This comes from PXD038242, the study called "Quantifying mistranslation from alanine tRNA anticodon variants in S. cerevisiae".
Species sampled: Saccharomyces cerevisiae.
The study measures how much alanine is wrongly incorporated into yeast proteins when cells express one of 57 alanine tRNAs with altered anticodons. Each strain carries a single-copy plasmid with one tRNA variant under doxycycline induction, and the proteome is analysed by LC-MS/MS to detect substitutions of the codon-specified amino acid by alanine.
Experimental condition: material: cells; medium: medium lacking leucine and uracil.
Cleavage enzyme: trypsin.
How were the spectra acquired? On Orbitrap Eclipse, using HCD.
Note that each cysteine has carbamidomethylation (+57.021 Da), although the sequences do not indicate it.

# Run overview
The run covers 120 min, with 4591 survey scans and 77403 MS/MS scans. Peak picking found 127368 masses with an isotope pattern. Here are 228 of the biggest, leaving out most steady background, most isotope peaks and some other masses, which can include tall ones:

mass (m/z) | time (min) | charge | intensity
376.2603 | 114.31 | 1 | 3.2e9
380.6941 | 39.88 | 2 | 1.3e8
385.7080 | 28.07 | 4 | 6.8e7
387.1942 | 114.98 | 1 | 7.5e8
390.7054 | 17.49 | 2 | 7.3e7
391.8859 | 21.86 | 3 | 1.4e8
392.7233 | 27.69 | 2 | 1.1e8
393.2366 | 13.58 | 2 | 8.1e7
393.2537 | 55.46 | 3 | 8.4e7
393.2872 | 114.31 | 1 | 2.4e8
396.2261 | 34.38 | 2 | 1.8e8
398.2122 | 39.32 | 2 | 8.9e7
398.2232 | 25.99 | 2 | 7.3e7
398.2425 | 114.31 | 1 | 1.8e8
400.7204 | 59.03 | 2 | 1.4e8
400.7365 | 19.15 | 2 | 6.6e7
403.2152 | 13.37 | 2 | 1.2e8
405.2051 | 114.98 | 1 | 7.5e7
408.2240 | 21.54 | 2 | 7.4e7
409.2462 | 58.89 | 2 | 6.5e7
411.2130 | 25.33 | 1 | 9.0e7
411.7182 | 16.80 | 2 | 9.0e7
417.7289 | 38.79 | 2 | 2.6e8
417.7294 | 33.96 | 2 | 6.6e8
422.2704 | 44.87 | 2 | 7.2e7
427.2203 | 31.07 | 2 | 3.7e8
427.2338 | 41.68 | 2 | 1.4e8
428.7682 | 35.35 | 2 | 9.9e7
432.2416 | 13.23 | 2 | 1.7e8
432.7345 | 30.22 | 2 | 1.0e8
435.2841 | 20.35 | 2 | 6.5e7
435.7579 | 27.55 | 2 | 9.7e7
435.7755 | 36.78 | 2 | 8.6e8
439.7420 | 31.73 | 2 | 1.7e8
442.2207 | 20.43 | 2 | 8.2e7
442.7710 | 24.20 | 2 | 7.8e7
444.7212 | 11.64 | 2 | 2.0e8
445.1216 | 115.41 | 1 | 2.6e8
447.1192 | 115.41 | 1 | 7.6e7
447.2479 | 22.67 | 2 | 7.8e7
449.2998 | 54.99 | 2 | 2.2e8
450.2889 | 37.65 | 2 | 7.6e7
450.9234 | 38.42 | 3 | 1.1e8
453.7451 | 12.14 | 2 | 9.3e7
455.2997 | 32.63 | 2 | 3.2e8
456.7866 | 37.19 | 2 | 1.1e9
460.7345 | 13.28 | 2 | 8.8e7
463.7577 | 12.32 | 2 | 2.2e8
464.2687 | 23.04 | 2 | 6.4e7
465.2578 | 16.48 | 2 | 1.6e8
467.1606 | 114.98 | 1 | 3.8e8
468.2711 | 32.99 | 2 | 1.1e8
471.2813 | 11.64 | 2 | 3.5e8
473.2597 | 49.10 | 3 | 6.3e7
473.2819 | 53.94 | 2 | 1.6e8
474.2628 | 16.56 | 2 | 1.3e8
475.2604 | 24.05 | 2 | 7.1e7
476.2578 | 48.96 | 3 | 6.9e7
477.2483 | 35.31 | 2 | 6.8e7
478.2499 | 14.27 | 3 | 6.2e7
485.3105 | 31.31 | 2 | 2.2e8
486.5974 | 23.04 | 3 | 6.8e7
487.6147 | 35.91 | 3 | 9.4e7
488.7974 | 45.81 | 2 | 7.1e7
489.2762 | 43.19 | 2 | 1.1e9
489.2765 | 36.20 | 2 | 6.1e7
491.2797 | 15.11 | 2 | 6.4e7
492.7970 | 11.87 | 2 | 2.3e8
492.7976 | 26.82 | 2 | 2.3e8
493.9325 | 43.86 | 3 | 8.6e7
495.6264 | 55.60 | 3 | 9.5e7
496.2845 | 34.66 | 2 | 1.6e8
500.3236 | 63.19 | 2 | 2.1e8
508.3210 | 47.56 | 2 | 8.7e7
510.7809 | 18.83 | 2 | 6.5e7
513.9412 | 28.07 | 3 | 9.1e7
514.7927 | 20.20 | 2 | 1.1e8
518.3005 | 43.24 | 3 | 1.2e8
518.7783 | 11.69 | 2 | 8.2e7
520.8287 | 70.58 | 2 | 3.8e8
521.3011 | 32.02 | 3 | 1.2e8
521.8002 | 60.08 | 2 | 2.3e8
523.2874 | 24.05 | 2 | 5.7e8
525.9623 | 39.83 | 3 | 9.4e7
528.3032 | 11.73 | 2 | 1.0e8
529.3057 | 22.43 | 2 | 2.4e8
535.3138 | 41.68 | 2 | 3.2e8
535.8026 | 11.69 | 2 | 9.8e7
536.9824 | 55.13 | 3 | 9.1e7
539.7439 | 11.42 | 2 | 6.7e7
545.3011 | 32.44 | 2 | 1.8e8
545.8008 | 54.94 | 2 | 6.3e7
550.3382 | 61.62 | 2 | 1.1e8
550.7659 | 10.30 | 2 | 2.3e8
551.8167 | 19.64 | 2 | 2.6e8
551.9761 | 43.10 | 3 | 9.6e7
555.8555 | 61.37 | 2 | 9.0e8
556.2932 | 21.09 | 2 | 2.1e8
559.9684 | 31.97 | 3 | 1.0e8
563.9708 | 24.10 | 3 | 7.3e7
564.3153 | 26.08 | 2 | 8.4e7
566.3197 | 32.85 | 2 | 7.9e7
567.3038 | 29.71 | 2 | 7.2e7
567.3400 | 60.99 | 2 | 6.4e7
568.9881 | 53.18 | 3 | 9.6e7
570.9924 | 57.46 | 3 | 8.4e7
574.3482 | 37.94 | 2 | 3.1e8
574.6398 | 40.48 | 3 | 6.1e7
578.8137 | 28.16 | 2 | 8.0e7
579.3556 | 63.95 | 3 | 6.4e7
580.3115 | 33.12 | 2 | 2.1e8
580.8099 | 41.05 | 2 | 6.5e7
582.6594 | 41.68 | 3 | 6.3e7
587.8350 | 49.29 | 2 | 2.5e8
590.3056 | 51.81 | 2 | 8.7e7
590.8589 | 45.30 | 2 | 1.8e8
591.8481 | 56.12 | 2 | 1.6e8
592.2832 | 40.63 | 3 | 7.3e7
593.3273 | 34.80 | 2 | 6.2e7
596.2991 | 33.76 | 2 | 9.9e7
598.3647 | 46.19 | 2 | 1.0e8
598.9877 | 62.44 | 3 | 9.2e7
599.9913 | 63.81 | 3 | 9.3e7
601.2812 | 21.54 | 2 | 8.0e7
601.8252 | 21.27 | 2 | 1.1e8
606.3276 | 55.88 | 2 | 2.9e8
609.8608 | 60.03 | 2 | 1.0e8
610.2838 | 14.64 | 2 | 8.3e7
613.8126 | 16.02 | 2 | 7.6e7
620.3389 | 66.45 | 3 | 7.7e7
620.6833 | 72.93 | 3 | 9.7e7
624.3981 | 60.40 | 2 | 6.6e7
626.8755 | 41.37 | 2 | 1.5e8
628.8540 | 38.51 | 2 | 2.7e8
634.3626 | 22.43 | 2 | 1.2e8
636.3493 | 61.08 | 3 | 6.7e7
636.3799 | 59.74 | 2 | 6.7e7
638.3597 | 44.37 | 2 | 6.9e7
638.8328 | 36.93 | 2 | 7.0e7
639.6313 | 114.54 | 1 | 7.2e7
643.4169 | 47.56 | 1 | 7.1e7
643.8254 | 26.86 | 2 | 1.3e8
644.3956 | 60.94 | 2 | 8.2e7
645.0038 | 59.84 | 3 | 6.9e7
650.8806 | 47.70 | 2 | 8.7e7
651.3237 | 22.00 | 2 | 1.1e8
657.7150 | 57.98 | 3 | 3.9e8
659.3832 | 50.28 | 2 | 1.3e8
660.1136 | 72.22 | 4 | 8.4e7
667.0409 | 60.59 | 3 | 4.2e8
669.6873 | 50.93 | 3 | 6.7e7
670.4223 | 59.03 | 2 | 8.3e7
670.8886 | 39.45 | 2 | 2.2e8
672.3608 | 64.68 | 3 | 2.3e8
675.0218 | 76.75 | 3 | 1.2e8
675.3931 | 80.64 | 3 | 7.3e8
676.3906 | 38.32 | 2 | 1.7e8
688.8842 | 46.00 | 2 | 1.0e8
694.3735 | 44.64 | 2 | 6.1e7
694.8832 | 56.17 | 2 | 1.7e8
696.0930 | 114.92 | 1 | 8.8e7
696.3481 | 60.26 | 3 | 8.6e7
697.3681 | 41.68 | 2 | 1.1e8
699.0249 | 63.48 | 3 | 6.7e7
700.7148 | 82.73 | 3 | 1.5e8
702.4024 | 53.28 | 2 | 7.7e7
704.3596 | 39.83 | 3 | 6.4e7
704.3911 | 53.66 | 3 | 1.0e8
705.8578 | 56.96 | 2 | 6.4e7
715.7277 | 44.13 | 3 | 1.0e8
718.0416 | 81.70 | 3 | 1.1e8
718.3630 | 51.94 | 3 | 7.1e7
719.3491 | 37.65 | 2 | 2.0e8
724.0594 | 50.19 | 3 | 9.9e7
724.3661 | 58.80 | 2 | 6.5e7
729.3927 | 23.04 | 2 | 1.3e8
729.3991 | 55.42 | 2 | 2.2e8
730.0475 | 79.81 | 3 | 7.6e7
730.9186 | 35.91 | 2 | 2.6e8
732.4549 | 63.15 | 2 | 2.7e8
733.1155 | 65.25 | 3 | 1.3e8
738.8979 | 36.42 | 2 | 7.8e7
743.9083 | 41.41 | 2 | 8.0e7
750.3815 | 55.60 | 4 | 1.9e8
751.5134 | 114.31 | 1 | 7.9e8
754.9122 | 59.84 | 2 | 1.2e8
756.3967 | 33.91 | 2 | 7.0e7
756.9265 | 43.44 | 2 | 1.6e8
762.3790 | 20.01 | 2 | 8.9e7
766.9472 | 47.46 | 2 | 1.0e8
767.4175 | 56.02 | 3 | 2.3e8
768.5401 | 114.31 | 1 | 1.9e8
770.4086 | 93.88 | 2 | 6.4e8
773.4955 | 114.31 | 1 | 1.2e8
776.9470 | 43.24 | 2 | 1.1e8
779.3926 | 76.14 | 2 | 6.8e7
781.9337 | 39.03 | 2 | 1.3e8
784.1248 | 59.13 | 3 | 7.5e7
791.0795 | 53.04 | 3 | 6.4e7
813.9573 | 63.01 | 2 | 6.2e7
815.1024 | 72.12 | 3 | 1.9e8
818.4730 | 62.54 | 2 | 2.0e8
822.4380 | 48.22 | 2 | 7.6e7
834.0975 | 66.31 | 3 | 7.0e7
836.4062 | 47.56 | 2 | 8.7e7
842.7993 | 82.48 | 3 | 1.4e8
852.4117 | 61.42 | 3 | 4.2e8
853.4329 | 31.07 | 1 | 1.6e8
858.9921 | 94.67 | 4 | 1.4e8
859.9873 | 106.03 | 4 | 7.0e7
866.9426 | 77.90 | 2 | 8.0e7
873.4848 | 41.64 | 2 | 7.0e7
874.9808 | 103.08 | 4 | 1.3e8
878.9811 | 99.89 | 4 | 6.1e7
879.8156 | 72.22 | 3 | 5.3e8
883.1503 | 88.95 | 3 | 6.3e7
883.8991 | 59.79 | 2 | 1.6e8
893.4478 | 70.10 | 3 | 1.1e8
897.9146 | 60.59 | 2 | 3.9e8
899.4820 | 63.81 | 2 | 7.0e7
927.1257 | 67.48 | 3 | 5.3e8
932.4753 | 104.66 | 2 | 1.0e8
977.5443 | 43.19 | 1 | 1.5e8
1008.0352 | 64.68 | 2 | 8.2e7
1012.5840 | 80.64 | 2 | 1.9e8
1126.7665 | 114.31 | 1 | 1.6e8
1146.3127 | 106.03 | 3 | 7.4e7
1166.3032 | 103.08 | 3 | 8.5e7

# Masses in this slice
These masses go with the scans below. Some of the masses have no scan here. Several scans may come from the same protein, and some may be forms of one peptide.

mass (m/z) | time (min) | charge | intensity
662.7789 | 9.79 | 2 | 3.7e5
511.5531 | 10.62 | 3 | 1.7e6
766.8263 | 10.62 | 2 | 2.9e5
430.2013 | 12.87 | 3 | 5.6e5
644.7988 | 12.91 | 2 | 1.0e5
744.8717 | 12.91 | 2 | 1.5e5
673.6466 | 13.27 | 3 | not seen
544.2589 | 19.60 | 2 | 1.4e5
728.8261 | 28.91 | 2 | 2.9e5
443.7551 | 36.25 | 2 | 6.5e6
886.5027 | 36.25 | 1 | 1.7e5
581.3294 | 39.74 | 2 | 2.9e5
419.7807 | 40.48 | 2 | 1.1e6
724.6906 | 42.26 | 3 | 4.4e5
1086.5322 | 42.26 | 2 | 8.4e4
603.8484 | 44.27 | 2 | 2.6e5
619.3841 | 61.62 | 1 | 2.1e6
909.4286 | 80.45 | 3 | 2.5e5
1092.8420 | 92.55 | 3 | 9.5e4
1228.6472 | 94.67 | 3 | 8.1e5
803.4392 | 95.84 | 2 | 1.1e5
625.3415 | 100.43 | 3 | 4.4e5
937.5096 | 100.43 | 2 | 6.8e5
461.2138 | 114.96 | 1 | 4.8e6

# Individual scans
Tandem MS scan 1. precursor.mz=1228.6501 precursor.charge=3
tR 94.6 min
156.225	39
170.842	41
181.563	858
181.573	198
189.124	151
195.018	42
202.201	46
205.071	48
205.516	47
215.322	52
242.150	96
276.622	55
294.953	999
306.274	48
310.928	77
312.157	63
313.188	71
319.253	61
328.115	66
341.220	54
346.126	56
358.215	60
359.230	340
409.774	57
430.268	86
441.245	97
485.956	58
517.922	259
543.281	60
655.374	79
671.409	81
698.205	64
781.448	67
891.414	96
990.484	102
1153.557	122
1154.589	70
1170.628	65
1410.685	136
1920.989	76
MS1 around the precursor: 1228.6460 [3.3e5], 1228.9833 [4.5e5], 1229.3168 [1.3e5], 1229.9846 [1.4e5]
Leading candidate: no reliable match

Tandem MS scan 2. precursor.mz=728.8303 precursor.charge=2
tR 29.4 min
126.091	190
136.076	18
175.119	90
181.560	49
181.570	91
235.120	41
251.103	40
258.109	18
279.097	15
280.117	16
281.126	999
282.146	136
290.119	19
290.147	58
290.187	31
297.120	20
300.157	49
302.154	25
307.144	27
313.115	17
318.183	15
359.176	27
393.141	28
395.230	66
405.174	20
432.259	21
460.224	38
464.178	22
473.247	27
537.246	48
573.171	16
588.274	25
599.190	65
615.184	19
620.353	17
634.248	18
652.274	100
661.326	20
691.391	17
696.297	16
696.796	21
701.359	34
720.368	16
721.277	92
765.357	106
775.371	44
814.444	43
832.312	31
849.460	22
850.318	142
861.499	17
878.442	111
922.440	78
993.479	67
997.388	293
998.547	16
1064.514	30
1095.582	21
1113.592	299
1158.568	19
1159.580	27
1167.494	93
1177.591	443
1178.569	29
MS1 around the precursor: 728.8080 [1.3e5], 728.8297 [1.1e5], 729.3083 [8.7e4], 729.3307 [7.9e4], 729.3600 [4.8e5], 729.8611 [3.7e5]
Leading candidate: DYNAAFNNDSK[+42.0106]R
Match confidence: 90%
Runners-up: none close
Protein: 25S rRNA (uridine(2843)-N(3))-methyltransferase (BMT6, Q12291)
Annotation: 126.091 [immonium K(ac)-NH3], 175.119 [y1], 922.440 [y7], 993.479 [y8], 775.371 [y6], 251.103 [a2], 1064.514 [y9], 393.141 [b3], 464.178 [b4], 432.259 [y3], 661.326 [y5], 136.076 [immonium Y], 279.097 [b2]

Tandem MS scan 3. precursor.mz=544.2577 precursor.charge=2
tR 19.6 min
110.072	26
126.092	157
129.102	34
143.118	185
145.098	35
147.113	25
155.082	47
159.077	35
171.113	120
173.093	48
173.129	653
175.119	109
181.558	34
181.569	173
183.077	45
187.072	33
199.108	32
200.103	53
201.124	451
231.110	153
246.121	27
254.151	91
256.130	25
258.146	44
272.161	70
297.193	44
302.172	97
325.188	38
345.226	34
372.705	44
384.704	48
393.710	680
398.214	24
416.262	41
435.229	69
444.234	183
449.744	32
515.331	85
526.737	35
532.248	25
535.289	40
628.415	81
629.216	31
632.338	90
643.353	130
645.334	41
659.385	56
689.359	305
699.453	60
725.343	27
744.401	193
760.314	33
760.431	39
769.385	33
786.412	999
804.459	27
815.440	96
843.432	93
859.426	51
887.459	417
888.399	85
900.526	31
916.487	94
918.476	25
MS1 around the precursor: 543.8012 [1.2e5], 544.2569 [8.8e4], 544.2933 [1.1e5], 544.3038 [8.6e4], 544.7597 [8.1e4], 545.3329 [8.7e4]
Leading candidate: no peptide assigned

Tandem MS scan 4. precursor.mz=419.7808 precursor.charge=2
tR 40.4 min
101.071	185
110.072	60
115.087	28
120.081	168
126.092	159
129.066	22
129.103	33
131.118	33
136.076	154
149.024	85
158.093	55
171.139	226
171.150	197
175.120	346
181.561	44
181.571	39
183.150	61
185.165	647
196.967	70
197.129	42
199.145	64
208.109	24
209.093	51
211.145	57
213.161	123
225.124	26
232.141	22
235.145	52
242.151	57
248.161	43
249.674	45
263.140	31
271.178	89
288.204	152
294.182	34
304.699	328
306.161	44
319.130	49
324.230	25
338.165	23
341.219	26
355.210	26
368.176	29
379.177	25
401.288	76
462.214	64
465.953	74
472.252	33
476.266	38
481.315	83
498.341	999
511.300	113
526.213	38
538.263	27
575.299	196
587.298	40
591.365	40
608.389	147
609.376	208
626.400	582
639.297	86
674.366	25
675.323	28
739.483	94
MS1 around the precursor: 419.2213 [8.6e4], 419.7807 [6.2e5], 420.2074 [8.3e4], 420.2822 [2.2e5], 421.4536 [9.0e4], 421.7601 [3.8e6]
Leading candidate: VIQPILR
Match confidence: 99%
Runners-up: none close
Protein: DBF2 kinase activator protein MOB1 (MOB1, P40484)
Annotation: 498.341 [y4], 185.165 [a2], 626.400 [y5], 175.120 [y1], 609.376 [y5-NH3], 101.071 [immonium Q], 288.204 [y2], 213.161 [b2], 739.483 [y6], 271.178 [y2-NH3], 481.315 [y4-NH3], 401.288 [y3], 183.150 [int. PI-CO], 211.145 [int. PI], 242.151 [int. IQ], 158.093 [y1-NH3], 249.674 [y4++], 341.219 [b3], 324.230 [int. PIL]

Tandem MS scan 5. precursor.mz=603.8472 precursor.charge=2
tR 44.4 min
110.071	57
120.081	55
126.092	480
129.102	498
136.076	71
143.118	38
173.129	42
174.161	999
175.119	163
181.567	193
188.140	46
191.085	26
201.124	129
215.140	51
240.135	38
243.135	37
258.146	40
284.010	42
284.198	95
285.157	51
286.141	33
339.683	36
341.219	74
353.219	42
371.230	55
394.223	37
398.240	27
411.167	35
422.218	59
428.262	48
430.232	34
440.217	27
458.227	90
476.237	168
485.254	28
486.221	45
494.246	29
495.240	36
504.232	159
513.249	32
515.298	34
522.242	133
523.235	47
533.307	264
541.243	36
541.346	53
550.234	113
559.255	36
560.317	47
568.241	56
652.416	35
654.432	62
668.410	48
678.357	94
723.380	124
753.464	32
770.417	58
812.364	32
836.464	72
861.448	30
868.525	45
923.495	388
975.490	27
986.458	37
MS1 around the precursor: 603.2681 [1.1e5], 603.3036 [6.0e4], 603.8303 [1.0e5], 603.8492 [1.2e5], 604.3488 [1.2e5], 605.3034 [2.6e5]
Leading candidate: LK[+42.0106]SLGYNTIR
Match confidence: 85%
Runners-up: [+42.0106]-LKSLGYNTIR (prob. 5%)
These differ only in where the modification sits.
Protein: Ergosteryl-beta-glucosidase (EGH1, P40566)
Annotation, taking the likeliest candidate: 126.092 [immonium K(ac)-NH3], 923.495 [y8], 175.119 [y1], 723.380 [y6], 284.198 [b2], 836.464 [y7], 136.076 [immonium Y], 371.230 [b3], 353.219 [b3-H2O], 143.118 [immonium K(ac)]

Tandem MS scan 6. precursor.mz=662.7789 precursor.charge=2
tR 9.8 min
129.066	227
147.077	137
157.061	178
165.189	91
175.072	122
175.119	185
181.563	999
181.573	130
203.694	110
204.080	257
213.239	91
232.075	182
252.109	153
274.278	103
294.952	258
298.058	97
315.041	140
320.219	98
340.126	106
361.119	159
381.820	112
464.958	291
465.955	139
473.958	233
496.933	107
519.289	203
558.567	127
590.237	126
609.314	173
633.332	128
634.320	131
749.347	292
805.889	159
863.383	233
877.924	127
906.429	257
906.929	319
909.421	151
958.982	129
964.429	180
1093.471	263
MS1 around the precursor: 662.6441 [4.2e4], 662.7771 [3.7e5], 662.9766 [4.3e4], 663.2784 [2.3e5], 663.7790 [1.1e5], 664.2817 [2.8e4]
Leading candidate: CAETNDDSSK[+42.0106]R
Match confidence: 99%
Runners-up: none close
Protein: tRNA (guanine(26)-N(2))-dimethyltransferase, mitochondrial (TRM1, P15565)
Annotation: 749.347 [y6], 1093.471 [y9], 204.080 [a2], 863.383 [y7], 519.289 [y4], 175.119 [y1], 232.075 [b2], 964.429 [y8], 361.119 [b3], 634.320 [y5]

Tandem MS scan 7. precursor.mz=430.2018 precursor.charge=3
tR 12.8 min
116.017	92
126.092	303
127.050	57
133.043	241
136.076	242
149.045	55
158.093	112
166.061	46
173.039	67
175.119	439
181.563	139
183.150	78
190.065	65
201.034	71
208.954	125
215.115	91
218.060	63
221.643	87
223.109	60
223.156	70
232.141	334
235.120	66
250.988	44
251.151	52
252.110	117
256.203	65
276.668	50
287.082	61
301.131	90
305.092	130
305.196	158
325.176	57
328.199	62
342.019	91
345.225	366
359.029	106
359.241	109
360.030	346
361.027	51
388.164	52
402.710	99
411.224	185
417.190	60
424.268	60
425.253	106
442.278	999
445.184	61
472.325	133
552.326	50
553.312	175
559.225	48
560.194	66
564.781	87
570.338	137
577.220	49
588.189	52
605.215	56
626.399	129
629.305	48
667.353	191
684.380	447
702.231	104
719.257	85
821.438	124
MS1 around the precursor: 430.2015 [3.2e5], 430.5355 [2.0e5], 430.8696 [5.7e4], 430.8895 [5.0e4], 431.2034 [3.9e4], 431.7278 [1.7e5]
Leading candidate: CGSYHNQPLGR
Match confidence: 99%
Runners-up: none close
Protein: tRNA (guanine(26)-N(2))-dimethyltransferase, mitochondrial (TRM1, P15565)
Annotation: 442.278 [y4], 684.380 [y6], 175.119 [y1], 345.225 [y3], 232.141 [y2], 136.076 [immonium Y], 133.043 [a1], 667.353 [y6-NH3], 411.224 [y7++], 553.312 [y5-NH3], 570.338 [y5], 305.092 [b3], 821.438 [y7], 252.110 [int. HN], 158.093 [y1-NH3], 425.253 [y4-NH3], 702.231 [b6-NH3], 402.710 [y7-NH3++], 215.115 [y2-NH3], 301.131 [int. YH], 221.643 [y4++], 564.781 [y10++], 719.257 [b6], 190.065 [a2], 218.060 [b2], 328.199 [y3-NH3], 287.082 [b3-H2O], 445.184 [int. GSYH], 424.268 [y4-H2O], 605.215 [b5], 388.164 [int. SYH], 577.220 [a5]

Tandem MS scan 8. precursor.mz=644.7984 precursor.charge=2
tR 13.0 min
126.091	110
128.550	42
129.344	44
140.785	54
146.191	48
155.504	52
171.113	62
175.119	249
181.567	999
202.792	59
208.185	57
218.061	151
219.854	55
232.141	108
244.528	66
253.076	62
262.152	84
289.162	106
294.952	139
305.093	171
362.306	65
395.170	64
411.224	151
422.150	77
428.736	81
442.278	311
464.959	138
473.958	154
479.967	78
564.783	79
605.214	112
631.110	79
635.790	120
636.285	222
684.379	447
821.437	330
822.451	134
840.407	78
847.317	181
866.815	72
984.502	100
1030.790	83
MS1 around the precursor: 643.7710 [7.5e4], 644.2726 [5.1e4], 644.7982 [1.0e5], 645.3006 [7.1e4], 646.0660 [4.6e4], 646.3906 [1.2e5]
Same neutral mass as scan 7, in a different charge state and at about the same time. The peaks in common include that scan's b5, y1, y2, y4, y6, y7, y7++ and y10++.
Leading candidate: CGSYHNQPLGR
Match confidence: 99%
Runners-up: none close
Protein: tRNA (guanine(26)-N(2))-dimethyltransferase, mitochondrial (TRM1, P15565)
Annotation: 684.379 [y6], 821.437 [y7], 442.278 [y4], 175.119 [y1], 636.285 [p-NH3++], 847.317 [b7], 305.093 [b3], 411.224 [y7++], 218.061 [b2], 635.790 [p-H2O++], 605.214 [b5], 232.141 [y2], 984.502 [y8], 564.783 [y10++], 171.113 [int. LG]

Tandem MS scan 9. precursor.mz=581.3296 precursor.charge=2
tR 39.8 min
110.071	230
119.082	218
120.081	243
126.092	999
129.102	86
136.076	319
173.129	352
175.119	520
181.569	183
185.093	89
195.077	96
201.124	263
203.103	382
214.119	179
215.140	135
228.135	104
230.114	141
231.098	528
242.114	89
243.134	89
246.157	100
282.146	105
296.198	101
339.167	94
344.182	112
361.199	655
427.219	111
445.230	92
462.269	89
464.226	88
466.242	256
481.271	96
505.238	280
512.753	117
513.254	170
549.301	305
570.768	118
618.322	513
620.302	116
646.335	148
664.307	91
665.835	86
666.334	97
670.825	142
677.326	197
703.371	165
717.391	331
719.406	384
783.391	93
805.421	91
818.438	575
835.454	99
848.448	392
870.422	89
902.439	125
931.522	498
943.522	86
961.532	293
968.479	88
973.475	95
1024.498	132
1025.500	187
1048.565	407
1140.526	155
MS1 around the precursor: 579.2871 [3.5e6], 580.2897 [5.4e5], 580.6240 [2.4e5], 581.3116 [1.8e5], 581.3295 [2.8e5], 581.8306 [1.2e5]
Leading candidate: ISLEK[+42.0106]SSSLR
Match confidence: 99%
Runners-up: none close
Protein: SPS-sensor serine protease component SSY5 (SSY5, P47002)
Annotation: 126.092 [immonium K(ac)-NH3], 175.119 [y1], 1048.565 [y9], 848.448 [y7], 719.406 [y6], 173.129 [a2], 549.301 [y5], 961.532 [y8], 201.124 [b2], 296.198 [b3-H2O], 481.271 [y8++], 462.269 [y4], 943.522 [y8-H2O]

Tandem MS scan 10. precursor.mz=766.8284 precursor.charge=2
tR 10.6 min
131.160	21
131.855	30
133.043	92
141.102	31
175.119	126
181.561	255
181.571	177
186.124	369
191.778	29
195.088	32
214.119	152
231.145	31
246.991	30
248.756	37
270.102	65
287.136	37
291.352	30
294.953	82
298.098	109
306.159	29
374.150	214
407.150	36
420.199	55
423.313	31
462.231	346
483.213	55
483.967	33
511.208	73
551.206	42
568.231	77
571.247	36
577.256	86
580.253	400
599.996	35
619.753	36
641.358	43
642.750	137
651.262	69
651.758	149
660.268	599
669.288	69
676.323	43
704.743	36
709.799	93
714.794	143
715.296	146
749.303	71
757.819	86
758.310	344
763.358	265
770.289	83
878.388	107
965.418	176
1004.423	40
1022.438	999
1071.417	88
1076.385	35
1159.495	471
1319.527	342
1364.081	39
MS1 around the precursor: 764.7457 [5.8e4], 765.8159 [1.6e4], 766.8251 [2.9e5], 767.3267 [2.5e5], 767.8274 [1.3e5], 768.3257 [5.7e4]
Leading candidate: NVCHGSDSVDSAER
Match confidence: 99%
Runners-up: none close
Protein: Nucleoside diphosphate kinase (YNK1, P36010)
Annotation: 1022.438 [y10], 660.268 [y12++], 1159.495 [y11], 580.253 [y11++], 186.124 [a2], 462.231 [y4], 758.310 [p-NH3++], 1319.527 [y12], 763.358 [y7], 374.150 [b3], 965.418 [y9], 214.119 [b2], 651.758 [y12-NH3++], 175.119 [y1], 298.098 [int. CH], 878.388 [y8], 709.799 [y13++], 133.043 [immonium C(cam)], 1071.417 [b10], 757.819 [p-H2O++], 577.256 [y5], 770.289 [b7], 568.231 [b5], 511.208 [b4], 651.262 [y12-H2O++], 270.102 [int. CH-CO], 483.213 [y9++], 676.323 [y6], 551.206 [b5-NH3], 1004.423 [y10-H2O], 287.136 [y2-NH3], 571.247 [y11-H2O++], 195.088 [int. HG]

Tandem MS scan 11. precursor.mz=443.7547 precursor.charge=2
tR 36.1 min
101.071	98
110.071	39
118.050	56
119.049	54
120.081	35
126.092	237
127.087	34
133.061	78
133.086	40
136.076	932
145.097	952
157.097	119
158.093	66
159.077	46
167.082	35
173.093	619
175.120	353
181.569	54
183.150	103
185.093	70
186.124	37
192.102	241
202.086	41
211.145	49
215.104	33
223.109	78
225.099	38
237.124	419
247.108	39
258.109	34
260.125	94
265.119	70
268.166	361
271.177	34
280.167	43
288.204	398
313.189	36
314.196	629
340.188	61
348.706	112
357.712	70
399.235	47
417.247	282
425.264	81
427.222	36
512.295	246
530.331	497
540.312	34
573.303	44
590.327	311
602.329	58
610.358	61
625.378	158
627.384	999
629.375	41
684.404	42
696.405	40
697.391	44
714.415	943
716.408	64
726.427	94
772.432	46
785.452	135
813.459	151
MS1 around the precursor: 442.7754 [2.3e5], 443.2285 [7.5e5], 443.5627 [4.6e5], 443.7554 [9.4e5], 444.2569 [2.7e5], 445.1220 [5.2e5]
Leading candidate: TASPLELR
Match confidence: 99%
Runners-up: none close
Protein: Flavoprotein-like protein YCP4 (YCP4, P25349)
Annotation: 627.384 [y5], 145.097 [a2], 714.415 [y6], 314.196 [y5++], 173.093 [b2], 530.331 [y4], 288.204 [y2], 175.120 [y1], 417.247 [y3], 785.452 [y7], 157.097 [int. SP-CO], 348.706 [y6-H2O++], 183.150 [int. PL-CO], 260.125 [b3], 185.093 [int. SP], 357.712 [y6++], 158.093 [y1-NH3], 610.358 [y5-NH3], 340.188 [int. PLE], 211.145 [int. PL], 399.235 [y3-H2O], 159.077 [int. AS], 697.391 [y6-NH3], 696.405 [y6-H2O], 427.222 [int. SPLE], 167.082 [int. SP-H2O], 271.177 [y2-NH3]

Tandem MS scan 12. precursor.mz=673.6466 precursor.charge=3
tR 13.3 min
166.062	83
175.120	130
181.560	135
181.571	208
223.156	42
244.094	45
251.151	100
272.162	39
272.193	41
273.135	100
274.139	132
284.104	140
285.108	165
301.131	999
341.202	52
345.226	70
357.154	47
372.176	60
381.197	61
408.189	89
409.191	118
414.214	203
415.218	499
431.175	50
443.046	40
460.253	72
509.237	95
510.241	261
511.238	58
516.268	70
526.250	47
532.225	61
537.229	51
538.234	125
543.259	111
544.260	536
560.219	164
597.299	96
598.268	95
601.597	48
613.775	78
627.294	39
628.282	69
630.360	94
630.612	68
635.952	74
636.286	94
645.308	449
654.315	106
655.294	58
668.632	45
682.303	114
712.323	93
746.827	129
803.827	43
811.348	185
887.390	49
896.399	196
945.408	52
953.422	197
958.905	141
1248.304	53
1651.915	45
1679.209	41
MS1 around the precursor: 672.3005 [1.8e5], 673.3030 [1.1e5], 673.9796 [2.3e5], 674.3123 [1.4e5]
Leading candidate: INK[+42.0106]EEHRDQDDTYGTR
Match confidence: 99%
Runners-up: none close
Protein: tRNA (guanine(26)-N(2))-dimethyltransferase, mitochondrial (TRM1, P15565)
Annotation: 953.422 [y15++], 896.399 [y14++], 811.348 [y13++], 175.120 [y1], 746.827 [y12++], 538.234 [int. EHRD], 682.303 [y11++], 597.299 [y5], 636.286 [y15+++ 13C], 712.323 [y6], 613.775 [y10++], 635.952 [y15+++], 887.390 [y14-H2O++]

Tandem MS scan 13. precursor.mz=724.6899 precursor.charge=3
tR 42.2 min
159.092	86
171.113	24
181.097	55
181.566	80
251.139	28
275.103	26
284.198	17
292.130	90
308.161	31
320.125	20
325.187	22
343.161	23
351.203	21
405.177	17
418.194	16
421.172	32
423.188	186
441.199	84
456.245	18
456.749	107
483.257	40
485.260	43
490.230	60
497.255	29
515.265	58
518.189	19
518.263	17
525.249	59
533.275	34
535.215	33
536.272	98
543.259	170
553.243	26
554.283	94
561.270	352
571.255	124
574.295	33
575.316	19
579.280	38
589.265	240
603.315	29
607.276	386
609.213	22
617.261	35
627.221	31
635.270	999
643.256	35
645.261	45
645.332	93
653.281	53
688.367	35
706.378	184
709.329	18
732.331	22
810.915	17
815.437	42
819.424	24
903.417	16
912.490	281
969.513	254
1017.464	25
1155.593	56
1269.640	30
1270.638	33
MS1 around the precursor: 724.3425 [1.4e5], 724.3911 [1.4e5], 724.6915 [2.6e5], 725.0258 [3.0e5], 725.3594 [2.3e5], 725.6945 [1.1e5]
Leading candidate: YQENPTK[+42.0106]NWGPK[+42.0106]ARPNTS
Match confidence: 90%
Runners-up: none close
Protein: tRNA (guanine(26)-N(2))-dimethyltransferase, mitochondrial (TRM1, P15565)
Annotation: 912.490 [y8], 969.513 [y9], 456.749 [y8++], 645.332 [y6], 292.130 [b2], 159.092 [immonium W], 1155.593 [y10], 485.260 [y9++], 815.437 [y7], 483.257 [int. NPTK[+42.0106]], 574.295 [y5], 1270.638 [y11 13C], 535.215 [b4], 421.172 [b3], 1269.640 [y11], 275.103 [b2-NH3], 1017.464 [b8], 819.424 [y14++], 325.187 [int. GPK[+42.0106]], 518.189 [b4-NH3], 810.915 [y14-NH3++], 903.417 [b7], 418.194 [y4]

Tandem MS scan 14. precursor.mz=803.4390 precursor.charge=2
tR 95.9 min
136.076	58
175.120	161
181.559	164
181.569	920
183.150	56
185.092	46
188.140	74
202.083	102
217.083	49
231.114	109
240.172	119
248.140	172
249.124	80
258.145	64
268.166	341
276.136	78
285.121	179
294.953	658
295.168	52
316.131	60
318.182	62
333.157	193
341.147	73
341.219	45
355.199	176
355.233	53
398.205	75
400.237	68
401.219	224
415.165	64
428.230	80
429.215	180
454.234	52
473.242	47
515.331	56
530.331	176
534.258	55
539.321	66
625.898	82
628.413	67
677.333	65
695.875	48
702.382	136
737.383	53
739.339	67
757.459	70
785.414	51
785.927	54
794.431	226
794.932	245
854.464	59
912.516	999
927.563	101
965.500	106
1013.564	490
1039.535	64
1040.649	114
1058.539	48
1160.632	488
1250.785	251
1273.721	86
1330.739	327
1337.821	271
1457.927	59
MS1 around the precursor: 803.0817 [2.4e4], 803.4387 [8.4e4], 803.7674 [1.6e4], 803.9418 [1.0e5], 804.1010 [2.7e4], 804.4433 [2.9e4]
Leading candidate: QFGLFTPIGDILER
Match confidence: 99%
Runners-up: none close
Protein: SPS-sensor serine protease component SSY5 (SSY5, P47002)
Annotation: 912.516 [y8], 1013.564 [y9], 1160.632 [y10], 268.166 [int. PIG], 1330.739 [y12], 794.932 [p-H2O++ 13C], 794.431 [p-H2O++], 333.157 [b3], 429.215 [b4-NH3], 530.331 [y4], 248.140 [a2], 175.120 [y1], 702.382 [y6], 231.114 [int. FT-H2O], 1273.721 [y11], 428.230 [b4-H2O], 249.124 [int. FT], 276.136 [b2], 677.333 [b6-NH3], 318.182 [int. FGL], 316.131 [b3-NH3], 1058.539 [b10-H2O]

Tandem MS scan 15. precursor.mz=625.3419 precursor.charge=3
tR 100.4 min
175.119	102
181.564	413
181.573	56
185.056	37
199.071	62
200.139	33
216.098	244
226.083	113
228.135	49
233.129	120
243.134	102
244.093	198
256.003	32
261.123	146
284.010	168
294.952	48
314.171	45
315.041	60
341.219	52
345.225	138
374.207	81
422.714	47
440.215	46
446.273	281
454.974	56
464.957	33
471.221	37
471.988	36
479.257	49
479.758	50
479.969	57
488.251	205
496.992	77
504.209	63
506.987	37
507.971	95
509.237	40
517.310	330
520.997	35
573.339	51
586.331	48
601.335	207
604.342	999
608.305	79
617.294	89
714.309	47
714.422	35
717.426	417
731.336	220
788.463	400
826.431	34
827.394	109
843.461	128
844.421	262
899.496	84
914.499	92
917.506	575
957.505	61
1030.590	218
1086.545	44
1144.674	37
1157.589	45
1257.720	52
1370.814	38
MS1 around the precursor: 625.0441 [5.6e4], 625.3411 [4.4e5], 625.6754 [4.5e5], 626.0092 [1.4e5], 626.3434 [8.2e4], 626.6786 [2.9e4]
Leading candidate: NEPYINILEALSATGLR
Match confidence: 99%
Runners-up: none close
Protein: tRNA (guanine(26)-N(2))-dimethyltransferase, mitochondrial (TRM1, P15565)
Annotation: 604.342 [y6], 917.506 [y9], 717.426 [y7], 788.463 [y8], 517.310 [y5], 446.273 [y4], 844.421 [b7], 216.098 [a2], 731.336 [b6], 1030.590 [y10], 601.335 [int. PYINI], 488.251 [int. PYIN], 244.093 [b2], 261.123 [int. PY], 345.225 [y3], 233.129 [int. PY-CO], 226.083 [b2-H2O], 827.394 [b7-NH3], 175.119 [y1], 243.134 [int. LE], 617.294 [b5], 899.496 [y9-H2O], 374.207 [int. PYI], 504.209 [b4], 957.505 [b8], 341.219 [int. INI], 1257.720 [y12], 228.135 [int. IN], 586.331 [y6-H2O], 714.309 [b6-NH3], 1157.589 [b10], 314.171 [int. LEA], 1086.545 [b9], 714.422 [int. PYINIL], 200.139 [int. IN-CO]

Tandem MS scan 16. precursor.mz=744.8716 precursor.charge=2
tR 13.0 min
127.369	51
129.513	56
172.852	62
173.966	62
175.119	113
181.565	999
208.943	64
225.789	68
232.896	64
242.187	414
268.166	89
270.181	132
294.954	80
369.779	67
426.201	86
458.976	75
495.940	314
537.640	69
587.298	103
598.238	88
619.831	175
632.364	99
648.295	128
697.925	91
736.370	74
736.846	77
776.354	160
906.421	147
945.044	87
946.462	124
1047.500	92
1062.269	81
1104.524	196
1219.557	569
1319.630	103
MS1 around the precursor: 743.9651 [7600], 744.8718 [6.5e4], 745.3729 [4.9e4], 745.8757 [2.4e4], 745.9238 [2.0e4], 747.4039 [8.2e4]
Leading candidate: K[+42.0106]VDGTK[+42.0106]QSEEQR
Match confidence: 90%
Runners-up: none close
Protein: Pre-mRNA-splicing factor SLU7 (SLU7, Q02775)
Annotation: 1219.557 [y10], 242.187 [a2], 1104.524 [y9], 776.354 [y6], 270.181 [b2], 648.295 [y5], 946.462 [y7], 175.119 [y1], 1047.500 [y8]

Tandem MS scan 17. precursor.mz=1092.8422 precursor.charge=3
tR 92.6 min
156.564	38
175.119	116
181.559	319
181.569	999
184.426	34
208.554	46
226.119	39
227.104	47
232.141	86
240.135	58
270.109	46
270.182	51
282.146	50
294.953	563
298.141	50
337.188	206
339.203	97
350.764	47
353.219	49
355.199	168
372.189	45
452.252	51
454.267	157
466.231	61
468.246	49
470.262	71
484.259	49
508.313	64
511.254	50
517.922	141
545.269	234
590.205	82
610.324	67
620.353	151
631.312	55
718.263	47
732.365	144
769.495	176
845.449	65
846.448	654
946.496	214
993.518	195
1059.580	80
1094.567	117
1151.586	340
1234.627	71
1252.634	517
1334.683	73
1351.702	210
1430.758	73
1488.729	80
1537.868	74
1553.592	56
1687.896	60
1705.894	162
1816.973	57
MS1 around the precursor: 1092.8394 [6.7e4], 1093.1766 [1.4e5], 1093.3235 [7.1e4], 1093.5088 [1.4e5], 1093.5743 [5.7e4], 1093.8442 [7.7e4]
Leading candidate: WCQDQFDDESLFPSK[+42.0106]VTGTFPEGFIQR
Match confidence: 90%
Runners-up: none close
Protein: DBF2 kinase activator protein MOB1 (MOB1, P40484)
Annotation: 846.448 [y7], 1252.634 [y11], 1151.586 [y10], 1351.702 [y12], 337.188 [int. PSK[+42.0106]-H2O], 993.518 [y8], 355.199 [int. PSK[+42.0106]], 1705.894 [y15], 454.267 [int. PSK[+42.0106]V], 620.353 [y5], 732.365 [y6-NH3], 1094.567 [y9], 175.119 [y1], 590.205 [b4], 1334.683 [y12-NH3], 1234.627 [y11-H2O], 1687.896 [y15-H2O], 1553.592 [b12-H2O], 718.263 [b5]

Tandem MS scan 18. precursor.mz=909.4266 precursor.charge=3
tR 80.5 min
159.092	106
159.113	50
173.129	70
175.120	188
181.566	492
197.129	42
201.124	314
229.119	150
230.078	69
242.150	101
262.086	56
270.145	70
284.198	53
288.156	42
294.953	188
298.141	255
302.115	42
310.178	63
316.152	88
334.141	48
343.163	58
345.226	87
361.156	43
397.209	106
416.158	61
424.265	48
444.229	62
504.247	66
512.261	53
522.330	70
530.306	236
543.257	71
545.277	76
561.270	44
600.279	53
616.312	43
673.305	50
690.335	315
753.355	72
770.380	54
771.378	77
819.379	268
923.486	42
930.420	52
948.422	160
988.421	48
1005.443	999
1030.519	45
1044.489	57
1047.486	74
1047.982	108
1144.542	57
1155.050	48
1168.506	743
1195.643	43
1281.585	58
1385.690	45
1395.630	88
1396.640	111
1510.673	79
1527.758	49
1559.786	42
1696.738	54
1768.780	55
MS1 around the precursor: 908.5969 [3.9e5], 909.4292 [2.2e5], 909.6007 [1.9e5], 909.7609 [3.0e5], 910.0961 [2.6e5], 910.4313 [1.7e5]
Leading candidate: DLSVTCIK[+42.0106]AWDNLYGEECGQK[+42.0106]R
Match confidence: 90%
Runners-up: none close
Protein: tRNA (guanine(26)-N(2))-dimethyltransferase, mitochondrial (TRM1, P15565)
Annotation: 1005.443 [y8], 1168.506 [y9], 690.335 [y5], 201.124 [a2], 819.379 [y6], 298.141 [b3-H2O], 530.306 [y4], 175.120 [y1], 948.422 [y7], 229.119 [b2], 1396.640 [y11 13C], 159.092 [immonium W], 397.209 [b4-H2O], 242.150 [int. K[+42.0106]A], 316.152 [b3], 1395.630 [y11], 345.226 [y2], 1510.673 [y12], 771.378 [b7-H2O], 545.277 [int. TCIK[+42.0106]], 543.257 [int. K[+42.0106]AWD], 230.078 [int. DN], 444.229 [int. CIK[+42.0106]], 416.158 [int. WDN], 1281.585 [y10], 343.163 [int. DNL], 262.086 [int. TC], 1696.738 [y13], 284.198 [int. IK[+42.0106]], 930.420 [y7-H2O], 673.305 [y5-NH3], 988.421 [y8-NH3], 1030.519 [b9], 361.156 [int. VTC], 288.156 [a3], 302.115 [int. WD]

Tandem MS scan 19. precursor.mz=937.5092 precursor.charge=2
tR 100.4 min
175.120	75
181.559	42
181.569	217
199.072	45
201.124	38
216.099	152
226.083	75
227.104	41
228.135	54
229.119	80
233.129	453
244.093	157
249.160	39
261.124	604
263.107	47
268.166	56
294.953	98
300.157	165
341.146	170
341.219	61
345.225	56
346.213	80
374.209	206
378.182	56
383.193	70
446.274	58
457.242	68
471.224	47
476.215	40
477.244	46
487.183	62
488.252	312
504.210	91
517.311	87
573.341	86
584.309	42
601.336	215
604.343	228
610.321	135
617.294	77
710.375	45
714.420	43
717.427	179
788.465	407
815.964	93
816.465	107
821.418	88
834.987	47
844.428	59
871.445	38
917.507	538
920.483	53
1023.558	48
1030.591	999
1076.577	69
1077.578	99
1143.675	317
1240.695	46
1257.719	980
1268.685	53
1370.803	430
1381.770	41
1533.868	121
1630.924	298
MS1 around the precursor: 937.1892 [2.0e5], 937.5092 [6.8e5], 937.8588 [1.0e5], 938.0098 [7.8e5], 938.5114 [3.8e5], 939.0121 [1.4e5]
The same neutral mass as scan 15, in a different charge state and at about the same time. Shared peaks include that scan's y4, y5, y6, y7, y8, y9, y10 and y12.
Leading candidate: NEPYINILEALSATGLR
Match confidence: 99%
Runners-up: none close
Protein: tRNA (guanine(26)-N(2))-dimethyltransferase, mitochondrial (TRM1, P15565)
Annotation: 1030.591 [y10], 1257.719 [y12], 261.124 [int. PY], 917.507 [y9], 233.129 [int. PY-CO], 1370.803 [y13], 788.465 [y8], 1143.675 [y11], 488.252 [int. PYIN], 1630.924 [y15], 604.343 [y6], 601.336 [int. PYINI], 374.209 [int. PYI], 717.427 [y7], 341.146 [b3], 244.093 [b2], 216.099 [a2], 1533.868 [y14], 816.465 [y15++ 13C], 815.964 [y15++], 504.210 [b4], 517.311 [y5], 617.294 [b5], 226.083 [b2-H2O], 175.120 [y1], 487.183 [b4-NH3], 341.219 [int. INI], 844.428 [b7], 446.274 [y4], 345.225 [y3], 228.135 [int. IN], 1240.695 [y12-NH3], 714.420 [int. PYINIL], 227.104 [int. EP], 476.215 [a4], 201.124 [int. LS]

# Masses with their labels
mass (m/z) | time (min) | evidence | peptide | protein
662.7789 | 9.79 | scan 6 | CAETNDDSSK[+42.0106]R | TRM1
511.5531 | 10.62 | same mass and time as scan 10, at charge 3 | NVCHGSDSVDSAER | YNK1
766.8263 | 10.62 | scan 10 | NVCHGSDSVDSAER | YNK1
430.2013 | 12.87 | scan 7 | CGSYHNQPLGR | TRM1
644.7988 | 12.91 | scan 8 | CGSYHNQPLGR | TRM1
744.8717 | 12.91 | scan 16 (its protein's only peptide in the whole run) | K[+42.0106]VDGTK[+42.0106]QSEEQR | SLU7 (rests on one peptide)
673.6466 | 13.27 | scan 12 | INK[+42.0106]EEHRDQDDTYGTR | TRM1
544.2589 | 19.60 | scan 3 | no label | -
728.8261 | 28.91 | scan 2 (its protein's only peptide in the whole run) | DYNAAFNNDSK[+42.0106]R | BMT6 (rests on one peptide)
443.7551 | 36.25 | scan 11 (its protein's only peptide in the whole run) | TASPLELR | YCP4 (rests on one peptide)
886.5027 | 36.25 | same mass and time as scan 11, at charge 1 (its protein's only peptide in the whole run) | TASPLELR | YCP4 (rests on one peptide)
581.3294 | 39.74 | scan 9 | ISLEK[+42.0106]SSSLR | SSY5
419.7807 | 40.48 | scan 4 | VIQPILR | MOB1
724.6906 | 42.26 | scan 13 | YQENPTK[+42.0106]NWGPK[+42.0106]ARPNTS | TRM1
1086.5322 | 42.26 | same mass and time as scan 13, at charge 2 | YQENPTK[+42.0106]NWGPK[+42.0106]ARPNTS | TRM1
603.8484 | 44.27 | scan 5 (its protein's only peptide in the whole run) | LK[+42.0106]SLGYNTIR (site uncertain) | EGH1 (rests on one peptide)
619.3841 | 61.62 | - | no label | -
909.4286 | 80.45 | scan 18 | DLSVTCIK[+42.0106]AWDNLYGEECGQK[+42.0106]R | TRM1
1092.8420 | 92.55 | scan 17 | WCQDQFDDESLFPSK[+42.0106]VTGTFPEGFIQR | MOB1
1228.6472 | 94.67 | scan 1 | no label | -
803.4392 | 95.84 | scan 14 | QFGLFTPIGDILER | SSY5
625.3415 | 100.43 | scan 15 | NEPYINILEALSATGLR | TRM1
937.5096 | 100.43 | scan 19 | NEPYINILEALSATGLR | TRM1
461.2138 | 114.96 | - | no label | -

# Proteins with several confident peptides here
- Scans 4 and 17: 2 peptides of DBF2 kinase activator protein MOB1 (MOB1, P40484). These scans cover residues 220-253 of its 314 residues.
- Scans 6, 7, 8, 12, 13, 15, 18 and 19: 6 peptides of tRNA (guanine(26)-N(2))-dimethyltransferase, mitochondrial (TRM1, P15565). These scans cover residues 71-92, 102-112, 130-146, 333-343, 400-415 and 553-570 of its 570 residues.
- Scans 9 and 14: 2 peptides of SPS-sensor serine protease component SSY5 (SSY5, P47002). These scans cover residues 224-233 and 669-682 of its 699 residues.